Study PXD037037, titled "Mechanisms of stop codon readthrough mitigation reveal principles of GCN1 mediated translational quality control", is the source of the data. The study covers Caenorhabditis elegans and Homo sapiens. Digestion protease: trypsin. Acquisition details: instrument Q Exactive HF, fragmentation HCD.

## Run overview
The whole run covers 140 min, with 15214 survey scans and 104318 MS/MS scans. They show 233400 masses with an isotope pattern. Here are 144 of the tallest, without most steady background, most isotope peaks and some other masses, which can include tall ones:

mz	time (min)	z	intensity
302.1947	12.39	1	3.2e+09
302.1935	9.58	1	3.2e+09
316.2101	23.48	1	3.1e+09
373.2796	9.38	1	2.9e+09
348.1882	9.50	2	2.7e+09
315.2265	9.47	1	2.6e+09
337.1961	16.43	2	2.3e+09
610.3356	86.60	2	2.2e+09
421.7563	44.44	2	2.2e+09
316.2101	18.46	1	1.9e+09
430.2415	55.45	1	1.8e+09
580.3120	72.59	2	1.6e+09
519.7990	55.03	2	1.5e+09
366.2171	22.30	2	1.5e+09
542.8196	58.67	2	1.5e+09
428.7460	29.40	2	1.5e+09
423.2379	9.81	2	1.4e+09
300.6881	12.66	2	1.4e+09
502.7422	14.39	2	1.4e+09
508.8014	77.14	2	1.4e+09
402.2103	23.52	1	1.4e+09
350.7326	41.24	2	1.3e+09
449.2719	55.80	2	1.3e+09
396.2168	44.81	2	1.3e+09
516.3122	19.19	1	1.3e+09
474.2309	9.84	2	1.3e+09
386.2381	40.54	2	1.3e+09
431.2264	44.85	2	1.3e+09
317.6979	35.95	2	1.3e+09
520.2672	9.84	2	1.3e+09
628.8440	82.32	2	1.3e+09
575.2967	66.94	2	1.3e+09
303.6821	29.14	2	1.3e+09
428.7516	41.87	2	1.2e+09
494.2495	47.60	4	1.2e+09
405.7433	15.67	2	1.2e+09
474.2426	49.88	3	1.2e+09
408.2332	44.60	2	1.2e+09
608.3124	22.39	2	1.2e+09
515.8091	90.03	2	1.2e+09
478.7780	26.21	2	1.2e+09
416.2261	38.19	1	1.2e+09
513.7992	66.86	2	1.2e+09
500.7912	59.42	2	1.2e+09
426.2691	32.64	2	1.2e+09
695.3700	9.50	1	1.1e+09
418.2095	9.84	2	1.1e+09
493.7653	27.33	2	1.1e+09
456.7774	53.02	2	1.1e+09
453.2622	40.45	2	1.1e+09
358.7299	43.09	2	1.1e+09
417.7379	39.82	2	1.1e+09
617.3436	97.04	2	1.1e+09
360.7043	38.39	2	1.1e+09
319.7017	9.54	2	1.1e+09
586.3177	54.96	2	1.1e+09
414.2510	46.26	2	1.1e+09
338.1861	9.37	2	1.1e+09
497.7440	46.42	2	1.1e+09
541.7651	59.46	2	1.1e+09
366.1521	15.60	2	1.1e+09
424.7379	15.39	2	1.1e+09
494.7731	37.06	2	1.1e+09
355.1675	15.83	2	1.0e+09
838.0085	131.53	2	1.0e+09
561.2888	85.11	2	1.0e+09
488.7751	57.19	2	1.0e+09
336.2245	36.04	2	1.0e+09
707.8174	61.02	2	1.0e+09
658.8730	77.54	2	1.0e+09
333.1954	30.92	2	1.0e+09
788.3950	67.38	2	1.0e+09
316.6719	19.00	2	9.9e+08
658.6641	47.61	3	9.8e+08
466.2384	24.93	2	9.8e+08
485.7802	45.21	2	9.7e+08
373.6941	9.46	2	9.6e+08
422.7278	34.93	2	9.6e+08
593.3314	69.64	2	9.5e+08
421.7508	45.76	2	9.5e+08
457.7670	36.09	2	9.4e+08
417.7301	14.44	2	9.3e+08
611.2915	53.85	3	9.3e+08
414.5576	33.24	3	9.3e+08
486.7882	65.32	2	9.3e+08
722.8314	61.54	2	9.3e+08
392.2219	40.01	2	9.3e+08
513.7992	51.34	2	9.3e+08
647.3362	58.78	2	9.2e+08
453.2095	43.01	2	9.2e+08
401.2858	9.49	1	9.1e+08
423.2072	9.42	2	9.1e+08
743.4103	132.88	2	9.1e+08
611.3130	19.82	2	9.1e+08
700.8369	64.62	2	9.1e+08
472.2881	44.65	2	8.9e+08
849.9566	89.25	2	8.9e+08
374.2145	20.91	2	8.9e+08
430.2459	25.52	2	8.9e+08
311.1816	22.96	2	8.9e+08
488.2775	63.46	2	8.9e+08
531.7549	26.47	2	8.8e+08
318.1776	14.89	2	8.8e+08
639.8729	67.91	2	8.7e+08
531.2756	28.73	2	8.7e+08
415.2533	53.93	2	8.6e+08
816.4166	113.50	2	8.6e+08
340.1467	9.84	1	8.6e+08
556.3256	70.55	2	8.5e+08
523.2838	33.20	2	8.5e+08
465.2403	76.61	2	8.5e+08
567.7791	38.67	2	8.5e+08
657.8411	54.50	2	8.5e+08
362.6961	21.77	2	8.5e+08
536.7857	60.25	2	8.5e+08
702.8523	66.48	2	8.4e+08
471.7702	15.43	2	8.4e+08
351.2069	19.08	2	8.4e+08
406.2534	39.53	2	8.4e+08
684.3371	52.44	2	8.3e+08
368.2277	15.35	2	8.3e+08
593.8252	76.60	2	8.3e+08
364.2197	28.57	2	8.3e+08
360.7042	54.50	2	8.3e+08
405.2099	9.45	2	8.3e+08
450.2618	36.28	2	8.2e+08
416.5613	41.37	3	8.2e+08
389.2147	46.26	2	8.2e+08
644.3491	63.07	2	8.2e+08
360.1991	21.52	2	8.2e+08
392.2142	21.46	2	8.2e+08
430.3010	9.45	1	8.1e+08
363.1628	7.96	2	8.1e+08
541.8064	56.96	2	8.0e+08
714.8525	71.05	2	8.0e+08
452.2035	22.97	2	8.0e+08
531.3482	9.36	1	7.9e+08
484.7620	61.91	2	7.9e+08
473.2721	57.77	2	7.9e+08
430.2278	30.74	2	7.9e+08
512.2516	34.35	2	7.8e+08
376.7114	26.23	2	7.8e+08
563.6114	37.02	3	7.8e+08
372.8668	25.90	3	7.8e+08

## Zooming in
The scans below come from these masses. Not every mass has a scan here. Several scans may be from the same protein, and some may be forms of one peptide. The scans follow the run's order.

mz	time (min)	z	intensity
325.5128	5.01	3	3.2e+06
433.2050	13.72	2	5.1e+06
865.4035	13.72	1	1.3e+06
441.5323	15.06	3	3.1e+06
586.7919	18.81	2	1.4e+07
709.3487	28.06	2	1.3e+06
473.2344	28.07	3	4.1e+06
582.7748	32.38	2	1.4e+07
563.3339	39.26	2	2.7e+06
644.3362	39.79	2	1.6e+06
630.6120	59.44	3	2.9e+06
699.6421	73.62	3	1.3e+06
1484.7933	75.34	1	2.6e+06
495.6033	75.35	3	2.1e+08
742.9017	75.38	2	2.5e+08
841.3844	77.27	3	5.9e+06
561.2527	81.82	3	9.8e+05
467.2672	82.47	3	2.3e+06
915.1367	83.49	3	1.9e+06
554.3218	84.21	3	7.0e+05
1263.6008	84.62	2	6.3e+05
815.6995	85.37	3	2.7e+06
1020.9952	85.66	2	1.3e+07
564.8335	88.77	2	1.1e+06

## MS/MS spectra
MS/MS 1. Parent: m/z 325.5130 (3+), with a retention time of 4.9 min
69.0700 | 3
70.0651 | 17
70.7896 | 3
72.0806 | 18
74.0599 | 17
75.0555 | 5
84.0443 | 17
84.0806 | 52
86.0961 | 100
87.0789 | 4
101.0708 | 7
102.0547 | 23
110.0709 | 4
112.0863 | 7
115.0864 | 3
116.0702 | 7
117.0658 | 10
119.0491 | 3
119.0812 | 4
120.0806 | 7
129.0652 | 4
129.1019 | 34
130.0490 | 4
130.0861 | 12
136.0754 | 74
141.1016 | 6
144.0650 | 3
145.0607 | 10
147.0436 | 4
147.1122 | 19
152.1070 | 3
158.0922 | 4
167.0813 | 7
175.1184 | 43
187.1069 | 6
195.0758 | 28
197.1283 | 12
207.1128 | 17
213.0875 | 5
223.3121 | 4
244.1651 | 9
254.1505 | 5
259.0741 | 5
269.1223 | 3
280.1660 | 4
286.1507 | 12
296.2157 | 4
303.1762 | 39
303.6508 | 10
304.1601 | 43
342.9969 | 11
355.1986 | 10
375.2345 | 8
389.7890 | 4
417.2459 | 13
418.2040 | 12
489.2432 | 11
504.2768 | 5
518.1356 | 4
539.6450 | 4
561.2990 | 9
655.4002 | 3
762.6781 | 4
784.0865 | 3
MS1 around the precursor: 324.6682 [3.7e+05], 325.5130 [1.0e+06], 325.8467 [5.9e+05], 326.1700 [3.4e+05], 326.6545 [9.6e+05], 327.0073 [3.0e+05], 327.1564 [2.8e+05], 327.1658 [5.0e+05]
Call: REKTSEPK
Probability: 90%
Peak identities:
  70.0651 imm P
  74.0599 y1 2+
  84.0443 imm E-H2O
  84.0806 imm K-NH3
  102.0547 imm E
  112.0863 imm R-NH3
  129.1019 y1-H2O
  130.0861 y1-NH3
  147.1122 y1
  187.1069 y3 2+
  244.1651 y2
  269.1223 b2-NH3
  286.1507 b2
  355.1986 y3-H2O

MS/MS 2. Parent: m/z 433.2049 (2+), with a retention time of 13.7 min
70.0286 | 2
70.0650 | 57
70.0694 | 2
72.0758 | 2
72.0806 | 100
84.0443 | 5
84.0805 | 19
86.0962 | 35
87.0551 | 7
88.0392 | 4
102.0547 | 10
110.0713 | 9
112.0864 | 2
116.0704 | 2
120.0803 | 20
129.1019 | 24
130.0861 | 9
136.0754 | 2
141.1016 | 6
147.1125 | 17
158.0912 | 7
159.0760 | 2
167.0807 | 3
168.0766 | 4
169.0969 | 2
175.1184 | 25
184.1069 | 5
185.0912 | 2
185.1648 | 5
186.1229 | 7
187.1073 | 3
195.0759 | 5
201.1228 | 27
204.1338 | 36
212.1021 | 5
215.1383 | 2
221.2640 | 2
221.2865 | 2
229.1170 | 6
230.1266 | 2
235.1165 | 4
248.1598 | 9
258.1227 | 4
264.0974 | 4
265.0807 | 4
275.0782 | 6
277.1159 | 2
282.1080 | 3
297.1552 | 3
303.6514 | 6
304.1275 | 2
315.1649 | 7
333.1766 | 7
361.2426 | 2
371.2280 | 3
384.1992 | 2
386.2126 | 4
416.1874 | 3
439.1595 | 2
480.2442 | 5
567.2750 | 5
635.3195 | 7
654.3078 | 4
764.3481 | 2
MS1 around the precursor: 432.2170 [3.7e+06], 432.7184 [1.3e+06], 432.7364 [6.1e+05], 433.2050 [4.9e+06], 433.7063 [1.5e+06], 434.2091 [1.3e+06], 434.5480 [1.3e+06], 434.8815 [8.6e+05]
Call: NPSSFEGK
Probability: 99%
Peak identities:
  70.0650 imm P
  84.0443 imm E-H2O
  84.0805 imm K-NH3
  87.0551 a1
  102.0547 imm E
  120.0803 imm F
  129.1019 y1-H2O
  130.0861 y1-NH3
  147.1125 y1
  184.1069 a2
  186.1229 y2-H2O
  187.1073 y2-NH3
  195.0759 b2-NH3
  204.1338 y2
  212.1021 b2
  282.1080 b3-NH3
  315.1649 y3-H2O
  333.1766 y3
  480.2442 y4
  567.2750 y5
  654.3078 y6

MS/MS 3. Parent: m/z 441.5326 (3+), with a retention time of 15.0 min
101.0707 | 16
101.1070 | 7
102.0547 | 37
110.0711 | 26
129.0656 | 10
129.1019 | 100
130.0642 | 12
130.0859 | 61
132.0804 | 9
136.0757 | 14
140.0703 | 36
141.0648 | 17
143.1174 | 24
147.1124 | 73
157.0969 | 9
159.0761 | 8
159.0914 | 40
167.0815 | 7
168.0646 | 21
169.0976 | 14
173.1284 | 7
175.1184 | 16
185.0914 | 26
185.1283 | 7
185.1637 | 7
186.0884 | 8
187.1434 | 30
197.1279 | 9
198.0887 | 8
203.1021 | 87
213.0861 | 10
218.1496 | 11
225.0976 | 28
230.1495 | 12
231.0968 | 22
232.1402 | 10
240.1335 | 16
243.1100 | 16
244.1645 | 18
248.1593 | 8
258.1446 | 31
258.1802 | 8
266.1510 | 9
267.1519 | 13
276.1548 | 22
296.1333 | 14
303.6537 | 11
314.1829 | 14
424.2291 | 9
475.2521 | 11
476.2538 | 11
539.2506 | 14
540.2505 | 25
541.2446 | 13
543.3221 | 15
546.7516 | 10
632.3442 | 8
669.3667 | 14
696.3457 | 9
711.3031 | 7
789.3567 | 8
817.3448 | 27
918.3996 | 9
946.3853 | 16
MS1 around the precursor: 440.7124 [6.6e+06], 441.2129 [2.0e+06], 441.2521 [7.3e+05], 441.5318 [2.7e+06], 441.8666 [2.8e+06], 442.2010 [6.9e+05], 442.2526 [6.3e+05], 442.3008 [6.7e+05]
Call: TEWSREEEEK
Probability: 99%
Peak identities:
  101.1070 imm K
  102.0547 imm E
  129.1019 y1-H2O
  130.0859 y1-NH3
  147.1124 y1
  159.0914 imm W
  203.1021 y3 2+
  213.0861 b2-H2O
  231.0968 b2
  258.1446 y2-H2O
  276.1548 y2
  546.7516 y8 2+
  789.3567 b6
  918.3996 b7

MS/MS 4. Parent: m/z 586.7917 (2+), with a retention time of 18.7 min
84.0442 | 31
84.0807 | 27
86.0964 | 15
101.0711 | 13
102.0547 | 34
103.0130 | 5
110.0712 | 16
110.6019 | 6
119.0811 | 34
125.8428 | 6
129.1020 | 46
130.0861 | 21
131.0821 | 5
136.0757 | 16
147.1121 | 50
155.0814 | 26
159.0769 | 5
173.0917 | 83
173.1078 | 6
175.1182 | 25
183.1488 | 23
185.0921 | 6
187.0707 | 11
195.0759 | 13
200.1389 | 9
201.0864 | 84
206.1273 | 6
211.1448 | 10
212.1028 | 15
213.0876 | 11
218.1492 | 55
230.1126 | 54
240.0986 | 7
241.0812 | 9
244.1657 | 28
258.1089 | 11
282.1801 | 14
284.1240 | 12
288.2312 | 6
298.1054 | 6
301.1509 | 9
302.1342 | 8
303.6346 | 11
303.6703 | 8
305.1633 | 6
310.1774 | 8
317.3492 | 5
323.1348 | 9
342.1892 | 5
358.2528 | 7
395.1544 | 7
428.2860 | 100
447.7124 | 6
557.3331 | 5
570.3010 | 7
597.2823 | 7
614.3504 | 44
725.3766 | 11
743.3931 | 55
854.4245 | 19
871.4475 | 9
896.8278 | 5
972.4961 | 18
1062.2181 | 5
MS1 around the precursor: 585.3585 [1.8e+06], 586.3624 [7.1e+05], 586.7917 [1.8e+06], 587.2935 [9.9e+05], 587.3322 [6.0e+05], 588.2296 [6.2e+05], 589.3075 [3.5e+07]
Call: AETQEGEPIAK
Probability: 99%
Peak identities:
  84.0442 imm E-H2O
  84.0807 imm K-NH3
  86.0964 imm L/I
  101.0711 imm Q
  102.0547 imm E
  129.1020 y1-H2O
  130.0861 y1-NH3
  147.1121 y1
  159.0769 int. EG-CO
  173.0917 a2
  183.1488 int. PI-CO
  187.0707 int. EG
  200.1389 y2-H2O
  201.0864 b2
  211.1448 int. PI
  212.1028 int. TQ-H2O
  218.1492 y2
  230.1126 int. TQ
  240.0986 int. QE-H2O
  258.1089 int. QE
  282.1801 int. PIA
  284.1240 b3-H2O
  302.1342 b3
  428.2860 y4
  557.3331 y5
  614.3504 y6
  725.3766 y7-H2O
  743.3931 y7
  854.4245 y8-NH3
  871.4475 y8
  972.4961 y9

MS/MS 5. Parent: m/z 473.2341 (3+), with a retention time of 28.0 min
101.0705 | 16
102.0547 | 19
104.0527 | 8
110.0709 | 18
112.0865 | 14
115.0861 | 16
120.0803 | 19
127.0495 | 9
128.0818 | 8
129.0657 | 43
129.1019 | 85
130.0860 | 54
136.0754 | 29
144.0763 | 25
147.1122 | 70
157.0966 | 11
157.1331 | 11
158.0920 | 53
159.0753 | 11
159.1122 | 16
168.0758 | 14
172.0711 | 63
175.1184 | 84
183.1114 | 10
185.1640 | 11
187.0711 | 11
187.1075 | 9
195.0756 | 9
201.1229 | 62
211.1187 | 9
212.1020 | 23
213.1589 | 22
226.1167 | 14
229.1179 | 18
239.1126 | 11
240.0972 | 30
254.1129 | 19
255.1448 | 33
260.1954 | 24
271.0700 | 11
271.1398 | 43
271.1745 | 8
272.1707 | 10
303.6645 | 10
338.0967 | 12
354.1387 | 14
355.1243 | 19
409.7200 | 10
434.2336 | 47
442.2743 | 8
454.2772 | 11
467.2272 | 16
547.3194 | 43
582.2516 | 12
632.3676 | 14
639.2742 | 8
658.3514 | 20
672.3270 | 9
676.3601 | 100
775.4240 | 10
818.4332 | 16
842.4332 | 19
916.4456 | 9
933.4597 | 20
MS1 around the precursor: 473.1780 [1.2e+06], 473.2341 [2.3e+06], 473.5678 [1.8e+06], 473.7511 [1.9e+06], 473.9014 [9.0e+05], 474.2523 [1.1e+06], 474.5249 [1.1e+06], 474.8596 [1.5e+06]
Call: QQDLDGELRSEK
Probability: 90%
Peak identities:
  101.0705 a1
  102.0547 imm E
  112.0865 imm R-NH3
  129.1019 y1-H2O
  130.0860 y1-NH3
  147.1122 y1
  239.1126 b2-H2O
  240.0972 b2-NH3
  354.1387 b3-H2O
  355.1243 b3-NH3
  409.7200 y7 2+
  582.2516 b5-H2O
  632.3676 y5
  639.2742 b6-H2O
  818.4332 y7
  933.4597 y8

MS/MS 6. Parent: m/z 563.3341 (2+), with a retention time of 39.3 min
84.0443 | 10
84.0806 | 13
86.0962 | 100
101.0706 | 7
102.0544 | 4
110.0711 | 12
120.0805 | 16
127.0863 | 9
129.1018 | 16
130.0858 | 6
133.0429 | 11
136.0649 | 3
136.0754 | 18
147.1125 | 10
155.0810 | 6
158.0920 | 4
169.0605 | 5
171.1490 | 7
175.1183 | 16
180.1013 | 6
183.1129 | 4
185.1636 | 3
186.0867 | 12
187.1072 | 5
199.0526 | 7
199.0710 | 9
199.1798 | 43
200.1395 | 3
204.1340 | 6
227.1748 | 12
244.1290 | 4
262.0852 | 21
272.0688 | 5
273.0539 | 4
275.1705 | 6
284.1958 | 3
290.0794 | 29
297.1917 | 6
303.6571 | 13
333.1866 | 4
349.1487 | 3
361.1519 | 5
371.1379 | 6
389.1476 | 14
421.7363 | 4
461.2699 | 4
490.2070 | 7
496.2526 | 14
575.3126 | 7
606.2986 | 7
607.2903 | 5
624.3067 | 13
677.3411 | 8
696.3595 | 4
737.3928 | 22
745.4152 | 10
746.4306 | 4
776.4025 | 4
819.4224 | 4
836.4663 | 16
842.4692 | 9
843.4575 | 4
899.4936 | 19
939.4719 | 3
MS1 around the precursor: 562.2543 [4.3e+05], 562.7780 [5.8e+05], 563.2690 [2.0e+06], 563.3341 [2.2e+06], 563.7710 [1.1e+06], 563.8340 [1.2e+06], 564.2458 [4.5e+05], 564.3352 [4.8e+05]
Call: ILGPGLNK[+58.0055]AGK
Probability: 75%
Peak identities:
  84.0806 imm K-NH3
  86.0962 imm L/I
  129.1018 y1-H2O
  130.0858 y1-NH3
  147.1125 y1
  187.1072 y2-NH3
  199.1798 a2
  204.1340 y2
  227.1748 b2
  275.1705 y3
  284.1958 b3
  421.7363 y8 2+
  461.2699 y4
  575.3126 y5
  745.4152 y7
  842.4692 y8
  899.4936 y9

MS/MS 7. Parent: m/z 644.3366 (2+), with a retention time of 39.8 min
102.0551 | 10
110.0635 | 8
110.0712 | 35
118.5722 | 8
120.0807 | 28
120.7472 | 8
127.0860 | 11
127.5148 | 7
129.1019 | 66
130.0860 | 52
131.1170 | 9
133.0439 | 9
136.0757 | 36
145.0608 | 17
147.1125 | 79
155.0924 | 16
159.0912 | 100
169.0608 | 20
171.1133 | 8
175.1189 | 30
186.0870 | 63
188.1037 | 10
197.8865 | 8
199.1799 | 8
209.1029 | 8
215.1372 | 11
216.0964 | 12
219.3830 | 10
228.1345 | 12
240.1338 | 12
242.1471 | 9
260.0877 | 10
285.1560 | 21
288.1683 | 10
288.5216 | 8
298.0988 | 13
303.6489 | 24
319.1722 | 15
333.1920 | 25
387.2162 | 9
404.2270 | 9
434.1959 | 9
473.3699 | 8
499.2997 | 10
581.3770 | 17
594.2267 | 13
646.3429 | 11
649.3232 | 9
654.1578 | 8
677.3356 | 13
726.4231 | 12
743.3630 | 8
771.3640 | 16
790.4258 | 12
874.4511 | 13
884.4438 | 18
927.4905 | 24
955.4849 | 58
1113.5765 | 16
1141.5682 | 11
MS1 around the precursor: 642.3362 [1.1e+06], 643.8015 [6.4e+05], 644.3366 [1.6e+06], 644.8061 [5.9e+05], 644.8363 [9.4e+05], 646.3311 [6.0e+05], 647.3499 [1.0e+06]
Call: IQERDELAWK
Probability: 99%
Peak identities:
  102.0551 imm E
  129.1019 y1-H2O
  130.0860 y1-NH3
  147.1125 y1
  159.0912 imm W
  242.1471 b2
  333.1920 y2
  404.2270 y3
  499.2997 y4-H2O
  743.3630 y6-H2O
  771.3640 b6
  884.4438 b7
  927.4905 a8
  955.4849 b8
  1141.5682 b9

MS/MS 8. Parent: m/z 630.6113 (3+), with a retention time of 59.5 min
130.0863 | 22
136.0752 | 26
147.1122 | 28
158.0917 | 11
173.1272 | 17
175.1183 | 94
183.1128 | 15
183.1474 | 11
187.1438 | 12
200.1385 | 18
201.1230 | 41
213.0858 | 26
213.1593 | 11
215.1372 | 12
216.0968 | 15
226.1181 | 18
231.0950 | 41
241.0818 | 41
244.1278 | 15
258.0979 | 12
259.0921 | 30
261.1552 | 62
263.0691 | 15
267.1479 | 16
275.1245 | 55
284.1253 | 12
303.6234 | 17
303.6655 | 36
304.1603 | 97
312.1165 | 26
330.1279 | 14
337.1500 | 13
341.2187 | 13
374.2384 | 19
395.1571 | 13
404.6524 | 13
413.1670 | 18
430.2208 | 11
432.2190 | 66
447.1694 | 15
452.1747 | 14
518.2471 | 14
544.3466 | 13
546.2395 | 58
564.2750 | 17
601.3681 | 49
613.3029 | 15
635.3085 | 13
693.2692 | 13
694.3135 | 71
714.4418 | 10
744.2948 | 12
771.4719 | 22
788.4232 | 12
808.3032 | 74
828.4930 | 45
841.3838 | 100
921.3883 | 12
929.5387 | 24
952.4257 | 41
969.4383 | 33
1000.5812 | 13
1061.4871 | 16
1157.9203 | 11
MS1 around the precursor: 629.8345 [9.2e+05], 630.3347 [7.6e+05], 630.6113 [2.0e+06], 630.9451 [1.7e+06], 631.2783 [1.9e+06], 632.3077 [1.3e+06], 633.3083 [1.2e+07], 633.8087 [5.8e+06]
Call: HHGDVM[+15.9949]DLQFFDQER
Probability: 99%
Peak identities:
  158.0917 y1-NH3
  175.1183 y1
  263.0691 int. M[+15.9949]D
  275.1245 b2
  304.1603 y2
  404.6524 b7 2+
  432.2190 y3
  447.1694 b4
  518.2471 a5
  546.2395 b5
  693.2692 b6
  694.3135 y5
  808.3032 b7
  841.3838 y6
  921.3883 b8
  969.4383 y7

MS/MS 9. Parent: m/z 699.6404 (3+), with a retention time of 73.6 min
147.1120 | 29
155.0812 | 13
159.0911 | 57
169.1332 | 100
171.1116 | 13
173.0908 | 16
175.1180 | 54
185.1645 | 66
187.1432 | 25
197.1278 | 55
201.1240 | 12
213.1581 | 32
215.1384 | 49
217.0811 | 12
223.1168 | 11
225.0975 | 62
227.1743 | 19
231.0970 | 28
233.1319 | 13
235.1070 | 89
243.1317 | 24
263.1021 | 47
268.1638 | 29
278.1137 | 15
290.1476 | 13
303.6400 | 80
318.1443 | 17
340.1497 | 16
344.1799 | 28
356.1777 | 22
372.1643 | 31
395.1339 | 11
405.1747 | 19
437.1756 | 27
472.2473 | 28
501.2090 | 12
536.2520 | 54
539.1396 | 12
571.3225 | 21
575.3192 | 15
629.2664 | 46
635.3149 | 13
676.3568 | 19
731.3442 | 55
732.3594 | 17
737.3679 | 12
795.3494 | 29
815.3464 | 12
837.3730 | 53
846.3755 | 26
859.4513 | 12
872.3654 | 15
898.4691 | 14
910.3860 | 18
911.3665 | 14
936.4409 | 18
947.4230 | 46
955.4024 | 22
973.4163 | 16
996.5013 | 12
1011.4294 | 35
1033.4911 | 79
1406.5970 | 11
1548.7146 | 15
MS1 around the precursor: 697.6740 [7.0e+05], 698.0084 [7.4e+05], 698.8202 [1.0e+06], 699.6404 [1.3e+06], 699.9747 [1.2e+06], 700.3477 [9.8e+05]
Call: SHFEQWGTLTDC[+57.0215]VVM[+15.9949]RD
Probability: 99%
Peak identities:
  159.0911 imm W
  225.0975 b2
  290.1476 y2
  372.1643 b3
  405.1747 int. FEQ
  437.1756 y3
  472.2473 y4-CH4SO
  501.2090 b4
  536.2520 y4
  571.3225 y5-CH4SO
  629.2664 b5
  635.3149 y5
  795.3494 y6
  815.3464 b6
  846.3755 y7-CH4SO
  872.3654 b7
  910.3860 y7
  947.4230 y8-CH4SO
  955.4024 b8-H2O
  973.4163 b8
  1011.4294 y8

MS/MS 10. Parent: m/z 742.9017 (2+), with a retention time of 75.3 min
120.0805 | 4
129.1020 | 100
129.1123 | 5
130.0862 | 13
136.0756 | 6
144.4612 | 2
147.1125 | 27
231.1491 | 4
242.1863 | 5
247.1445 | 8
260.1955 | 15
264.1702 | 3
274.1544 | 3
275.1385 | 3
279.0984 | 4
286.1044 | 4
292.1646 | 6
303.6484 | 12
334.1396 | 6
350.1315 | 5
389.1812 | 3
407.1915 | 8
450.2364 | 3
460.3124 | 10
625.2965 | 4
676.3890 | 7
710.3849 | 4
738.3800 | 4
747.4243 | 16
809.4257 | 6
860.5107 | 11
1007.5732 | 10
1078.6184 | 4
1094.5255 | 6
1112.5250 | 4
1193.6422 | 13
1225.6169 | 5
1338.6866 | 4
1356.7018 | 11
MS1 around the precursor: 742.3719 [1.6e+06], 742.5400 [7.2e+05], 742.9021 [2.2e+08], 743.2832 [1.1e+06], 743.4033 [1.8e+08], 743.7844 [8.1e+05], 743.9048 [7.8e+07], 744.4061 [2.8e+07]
Call: KYDAFLASESLIK
Probability: 99%
Peak identities:
  120.0805 imm F
  129.1020 y1-H2O
  130.0862 y1-NH3
  136.0756 imm Y
  147.1125 y1
  242.1863 y2-H2O
  260.1955 y2
  264.1702 a2
  274.1544 b2-H2O
  275.1385 b2-NH3
  279.0984 int. YD
  292.1646 b2
  334.1396 int. DAF
  350.1315 int. YDA
  389.1812 b3-H2O
  407.1915 b3
  460.3124 y4
  625.2965 b5
  676.3890 y6
  710.3849 a6
  738.3800 b6
  747.4243 y7
  809.4257 b7
  860.5107 y8
  1007.5732 y9
  1078.6184 y10
  1094.5255 b10-H2O
  1112.5250 b10
  1193.6422 y11
  1225.6169 b11
  1338.6866 b12
  1356.7018 y12

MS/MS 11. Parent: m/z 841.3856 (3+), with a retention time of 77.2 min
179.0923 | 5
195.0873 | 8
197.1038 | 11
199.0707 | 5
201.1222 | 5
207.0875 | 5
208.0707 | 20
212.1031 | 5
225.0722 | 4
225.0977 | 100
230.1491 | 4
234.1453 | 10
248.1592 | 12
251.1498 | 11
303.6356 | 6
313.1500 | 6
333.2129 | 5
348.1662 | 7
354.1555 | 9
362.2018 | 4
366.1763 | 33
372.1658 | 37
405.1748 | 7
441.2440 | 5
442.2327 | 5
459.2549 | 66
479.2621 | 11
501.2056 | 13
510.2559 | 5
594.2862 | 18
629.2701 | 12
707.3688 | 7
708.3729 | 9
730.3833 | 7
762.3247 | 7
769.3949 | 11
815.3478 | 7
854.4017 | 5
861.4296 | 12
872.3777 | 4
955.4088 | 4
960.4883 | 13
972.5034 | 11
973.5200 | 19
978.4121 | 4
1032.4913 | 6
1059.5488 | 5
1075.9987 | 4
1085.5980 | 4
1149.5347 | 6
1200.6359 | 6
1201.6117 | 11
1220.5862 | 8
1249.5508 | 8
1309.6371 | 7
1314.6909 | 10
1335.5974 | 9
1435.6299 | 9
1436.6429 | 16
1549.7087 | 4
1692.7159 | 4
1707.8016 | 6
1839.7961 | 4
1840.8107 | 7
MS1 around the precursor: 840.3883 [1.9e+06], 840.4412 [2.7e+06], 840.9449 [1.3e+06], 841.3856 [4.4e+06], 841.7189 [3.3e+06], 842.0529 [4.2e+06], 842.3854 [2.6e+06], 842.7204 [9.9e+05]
Call: unidentified

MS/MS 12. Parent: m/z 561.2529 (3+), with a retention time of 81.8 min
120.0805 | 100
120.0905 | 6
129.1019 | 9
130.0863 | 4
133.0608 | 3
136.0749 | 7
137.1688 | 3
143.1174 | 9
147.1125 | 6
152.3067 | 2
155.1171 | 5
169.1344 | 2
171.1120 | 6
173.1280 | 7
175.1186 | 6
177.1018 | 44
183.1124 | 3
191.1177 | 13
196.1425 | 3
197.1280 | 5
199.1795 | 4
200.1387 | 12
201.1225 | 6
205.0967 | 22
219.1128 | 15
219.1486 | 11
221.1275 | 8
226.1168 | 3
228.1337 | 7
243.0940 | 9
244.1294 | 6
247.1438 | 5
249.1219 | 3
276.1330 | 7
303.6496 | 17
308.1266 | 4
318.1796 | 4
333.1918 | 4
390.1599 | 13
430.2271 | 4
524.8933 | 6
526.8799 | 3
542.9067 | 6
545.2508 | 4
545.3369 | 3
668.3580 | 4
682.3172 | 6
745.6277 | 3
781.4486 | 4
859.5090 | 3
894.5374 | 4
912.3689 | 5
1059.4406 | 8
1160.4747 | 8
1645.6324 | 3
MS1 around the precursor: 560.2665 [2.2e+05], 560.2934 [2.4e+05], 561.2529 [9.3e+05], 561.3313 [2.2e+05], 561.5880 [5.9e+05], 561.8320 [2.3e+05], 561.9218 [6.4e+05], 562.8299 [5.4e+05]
Call: GFAFVTFDDHDSVD[-18.0106]K
Probability: 90%
Peak identities:
  120.0805 imm F
  129.1019 y1-H2O
  130.0863 y1-NH3
  147.1125 y1
  173.1280 int. VT-CO
  177.1018 a2
  183.1124 int. VT-H2O
  191.1177 int. FA-CO
  201.1225 int. VT
  205.0967 b2
  219.1128 int. FA
  219.1486 int. FV-CO
  221.1275 int. TF-CO
  226.1168 y2-H2O
  244.1294 y2
  247.1438 int. FV
  249.1219 int. TF
  276.1330 b3
  318.1796 int. AFV
  430.2271 y4
  545.2508 y5
  682.3172 y6
  912.3689 y8
  1059.4406 y9
  1160.4747 y10

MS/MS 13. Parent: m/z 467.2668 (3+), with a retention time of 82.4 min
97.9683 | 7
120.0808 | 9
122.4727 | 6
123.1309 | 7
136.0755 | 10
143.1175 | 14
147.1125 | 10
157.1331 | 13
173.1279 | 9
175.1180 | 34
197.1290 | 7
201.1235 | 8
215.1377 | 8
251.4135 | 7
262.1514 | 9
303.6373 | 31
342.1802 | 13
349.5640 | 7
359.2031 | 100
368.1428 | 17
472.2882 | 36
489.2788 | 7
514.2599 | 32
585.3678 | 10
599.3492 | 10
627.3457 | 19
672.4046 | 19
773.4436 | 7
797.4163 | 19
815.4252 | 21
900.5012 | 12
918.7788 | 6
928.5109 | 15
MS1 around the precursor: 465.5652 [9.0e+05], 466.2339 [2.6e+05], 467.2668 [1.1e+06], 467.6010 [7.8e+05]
Call: DRIEITSLLPSR
Probability: 99%
Peak identities:
  173.1279 int. SL-CO
  175.1180 y1
  197.1290 int. IT-H2O
  201.1235 int. SL
  215.1377 int. IT
  262.1514 y2
  342.1802 y3-NH3
  359.2031 y3
  472.2882 y4
  514.2599 b4
  585.3678 y5
  599.3492 a5
  627.3457 b5
  672.4046 y6
  773.4436 y7
  797.4163 b7-H2O
  815.4252 b7
  928.5109 b8

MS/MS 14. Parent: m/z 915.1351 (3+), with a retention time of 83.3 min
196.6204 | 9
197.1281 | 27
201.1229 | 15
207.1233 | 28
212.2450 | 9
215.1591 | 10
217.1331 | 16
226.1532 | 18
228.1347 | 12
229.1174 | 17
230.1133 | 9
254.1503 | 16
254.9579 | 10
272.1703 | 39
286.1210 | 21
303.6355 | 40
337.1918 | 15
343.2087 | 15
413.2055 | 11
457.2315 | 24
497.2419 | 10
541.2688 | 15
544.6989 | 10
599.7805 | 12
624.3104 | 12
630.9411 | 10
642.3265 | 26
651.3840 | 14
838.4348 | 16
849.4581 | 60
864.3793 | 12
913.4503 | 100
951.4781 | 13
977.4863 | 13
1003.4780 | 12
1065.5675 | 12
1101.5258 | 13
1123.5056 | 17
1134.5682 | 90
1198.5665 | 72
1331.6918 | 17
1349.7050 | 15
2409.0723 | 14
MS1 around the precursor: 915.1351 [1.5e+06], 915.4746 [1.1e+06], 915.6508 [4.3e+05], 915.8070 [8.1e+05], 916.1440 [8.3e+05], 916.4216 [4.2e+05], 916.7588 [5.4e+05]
Call: AVQGGGATPVVGAVQGPVPGMPPM[+15.9949]TQAPR
Probability: 90%
Peak identities:
  197.1281 int. PV
  228.1347 int. VQ
  230.1133 int. TQ
  254.1503 int. GPV
  272.1703 y2
  286.1210 int. PGM
  343.2087 y3
  457.2315 y8 2+
  541.2688 b7
  599.7805 y11 2+
  624.3104 b8-H2O
  642.3265 b8
  838.4348 b10
  849.4581 y8-CH4SO
  913.4503 y8
  977.4863 b12-NH3
  1065.5675 b13
  1101.5258 y10
  1134.5682 y11-CH4SO
  1198.5665 y11
  1331.6918 b16-H2O
  1349.7050 b16

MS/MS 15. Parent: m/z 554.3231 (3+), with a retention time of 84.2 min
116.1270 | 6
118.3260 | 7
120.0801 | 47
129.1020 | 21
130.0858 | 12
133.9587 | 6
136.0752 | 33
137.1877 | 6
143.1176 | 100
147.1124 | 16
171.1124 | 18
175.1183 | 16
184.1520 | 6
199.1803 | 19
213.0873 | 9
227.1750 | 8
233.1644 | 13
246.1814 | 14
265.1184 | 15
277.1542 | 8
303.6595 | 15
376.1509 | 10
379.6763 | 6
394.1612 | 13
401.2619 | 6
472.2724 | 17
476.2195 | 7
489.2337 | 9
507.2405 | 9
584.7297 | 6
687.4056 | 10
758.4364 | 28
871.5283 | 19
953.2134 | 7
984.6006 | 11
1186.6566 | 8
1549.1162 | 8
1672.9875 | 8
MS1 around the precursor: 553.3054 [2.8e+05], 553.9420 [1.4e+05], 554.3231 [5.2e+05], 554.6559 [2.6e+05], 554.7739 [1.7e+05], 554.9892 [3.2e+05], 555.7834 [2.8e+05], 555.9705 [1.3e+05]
Call: GIETYLIIASKPEVK
Probability: 99%
Peak identities:
  129.1020 y1-H2O
  130.0858 y1-NH3
  136.0752 imm Y
  143.1176 a2
  147.1124 y1
  171.1124 b2
  199.1803 int. LI-CO
  227.1750 int. LI
  246.1814 y2
  265.1184 int. TY
  277.1542 int. YL
  376.1509 int. ETY-H2O
  394.1612 int. ETY
  472.2724 y4
  507.2405 int. IETY
  687.4056 y6
  758.4364 y7
  871.5283 y8
  984.6006 y9

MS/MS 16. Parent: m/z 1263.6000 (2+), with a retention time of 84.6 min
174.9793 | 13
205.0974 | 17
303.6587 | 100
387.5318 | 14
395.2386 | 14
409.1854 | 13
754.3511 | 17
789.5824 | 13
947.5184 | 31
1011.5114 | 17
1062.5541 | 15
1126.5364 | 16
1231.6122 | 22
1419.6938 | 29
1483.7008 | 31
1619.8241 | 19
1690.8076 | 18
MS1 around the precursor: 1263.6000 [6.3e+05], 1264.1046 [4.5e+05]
Call: GFGFVTYATVEEVDAAM[+15.9949]NARPHK
Probability: 40%
Peak identities:
  205.0974 b2
  409.1854 b4
  754.3511 b7-H2O
  947.5184 y9-CH4SO
  1011.5114 y9
  1126.5364 y10
  1231.6122 parent-CH4SO 2+
  1419.6938 y13-CH4SO
  1483.7008 y13

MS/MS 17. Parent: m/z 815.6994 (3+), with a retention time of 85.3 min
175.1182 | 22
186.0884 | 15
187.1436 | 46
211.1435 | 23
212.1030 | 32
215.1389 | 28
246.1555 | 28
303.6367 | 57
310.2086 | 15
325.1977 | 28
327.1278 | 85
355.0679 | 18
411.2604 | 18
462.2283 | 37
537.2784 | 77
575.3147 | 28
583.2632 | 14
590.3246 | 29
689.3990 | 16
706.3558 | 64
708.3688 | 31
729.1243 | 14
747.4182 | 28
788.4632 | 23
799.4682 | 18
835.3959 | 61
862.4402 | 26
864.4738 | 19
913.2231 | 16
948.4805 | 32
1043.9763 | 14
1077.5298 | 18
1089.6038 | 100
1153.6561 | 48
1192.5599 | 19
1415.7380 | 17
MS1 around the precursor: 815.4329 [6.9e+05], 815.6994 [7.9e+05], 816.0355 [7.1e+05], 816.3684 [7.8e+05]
Call: PARPDPIDM[+15.9949]DEDELEMLSEAR
Probability: 99%
Peak identities:
  175.1182 y1
  211.1435 int. PI
  246.1555 y2
  325.1977 b3
  462.2283 y4
  537.2784 b5
  575.3147 y5
  706.3558 y6
  747.4182 b7
  835.3959 y7
  862.4402 b8
  948.4805 y8
  1077.5298 y9
  1192.5599 y10

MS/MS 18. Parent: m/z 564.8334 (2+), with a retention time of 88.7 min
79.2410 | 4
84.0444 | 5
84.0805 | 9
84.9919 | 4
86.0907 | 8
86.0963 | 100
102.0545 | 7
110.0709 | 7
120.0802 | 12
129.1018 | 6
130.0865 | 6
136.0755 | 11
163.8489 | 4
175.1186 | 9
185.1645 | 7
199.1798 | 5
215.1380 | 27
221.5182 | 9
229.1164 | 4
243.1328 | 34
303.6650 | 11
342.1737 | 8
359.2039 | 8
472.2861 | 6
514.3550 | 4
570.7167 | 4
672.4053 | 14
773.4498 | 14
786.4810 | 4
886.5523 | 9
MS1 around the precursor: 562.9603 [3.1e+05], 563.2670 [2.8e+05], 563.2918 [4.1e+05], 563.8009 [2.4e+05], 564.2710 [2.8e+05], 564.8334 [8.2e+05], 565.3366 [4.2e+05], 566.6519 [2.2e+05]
Compared with scan 13, the neutral mass is about 271.13 Da lighter. Recurring here: scan 13's y1, y3, y4, y6 and y7. Moved by the same mass: scan 13's b4 to 243.1328 (b2 here).
Call: IEITSLLPSR
Probability: 99%
Peak identities:
  84.0444 imm E-H2O
  86.0963 imm L/I
  102.0545 imm E
  175.1186 y1
  215.1380 a2
  243.1328 b2
  342.1737 y3-NH3
  359.2039 y3
  472.2861 y4
  672.4053 y6
  773.4498 y7

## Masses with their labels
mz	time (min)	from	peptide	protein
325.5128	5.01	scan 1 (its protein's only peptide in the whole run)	REKTSEPK	RNF207 (rests on one peptide)
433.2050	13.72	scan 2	NPSSFEGK	SC5D
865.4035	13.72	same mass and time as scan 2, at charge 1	NPSSFEGK	SC5D
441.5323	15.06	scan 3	TEWSREEEEK	CDC5L
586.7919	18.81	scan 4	AETQEGEPIAK	PPIE
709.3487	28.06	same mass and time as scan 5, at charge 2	QQDLDGELRSEK	CDC5L
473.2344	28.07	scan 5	QQDLDGELRSEK	CDC5L
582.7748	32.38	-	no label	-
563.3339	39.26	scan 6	ILGPGLNK[+58.0055]AGK (uncertain)	RPL10A (or a close relative), if the peptide is right
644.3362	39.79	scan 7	IQERDELAWK	LRPAP1
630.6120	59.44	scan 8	HHGDVM[+15.9949]DLQFFDQER	NUP43
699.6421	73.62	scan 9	SHFEQWGTLTDC[+57.0215]VVM[+15.9949]RD	HNRNPA1 (or a close relative)
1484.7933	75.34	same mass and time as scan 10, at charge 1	KYDAFLASESLIK	RPL10A
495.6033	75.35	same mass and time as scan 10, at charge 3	KYDAFLASESLIK	RPL10A
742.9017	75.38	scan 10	KYDAFLASESLIK	RPL10A
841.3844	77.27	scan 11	no label	-
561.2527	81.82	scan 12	GFAFVTFDDHDSVD[-18.0106]K	HNRNPA1 (or a close relative)
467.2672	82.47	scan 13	DRIEITSLLPSR	NUP43
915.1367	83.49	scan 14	AVQGGGATPVVGAVQGPVPGMPPM[+15.9949]TQAPR	SNRPA
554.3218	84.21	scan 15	GIETYLIIASKPEVK	ADCY3
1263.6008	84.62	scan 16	GFGFVTYATVEEVDAAM[+15.9949]NARPHK (only a guess)	HNRNPA1 (or a close relative), if the peptide is right
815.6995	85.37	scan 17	PARPDPIDM[+15.9949]DEDELEMLSEAR	CDC5L
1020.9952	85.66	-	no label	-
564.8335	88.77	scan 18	IEITSLLPSR	NUP43

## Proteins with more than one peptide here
- Scans 3, 5 and 17: 3 peptides of Cell division cycle 5-like protein (CDC5L, Q99459, Homo sapiens). These scans cover residues 61-70, 136-156 and 244-255 of its 802 residues.
- Scans 8, 13 and 18: 3 peptides of Nucleoporin Nup43 (NUP43, Q8NFH3, Homo sapiens). These scans cover residues 73-87 and 338-349 of its 380 residues.
- Scans 9 and 12: 2 peptides of Heterogeneous nuclear ribonucleoprotein A1 (HNRNPA1, P09651, Homo sapiens). These scans cover residues 32-48 and 147-161 of its 372 residues. Each could also come from a close relative. Scan 16 may belong here too.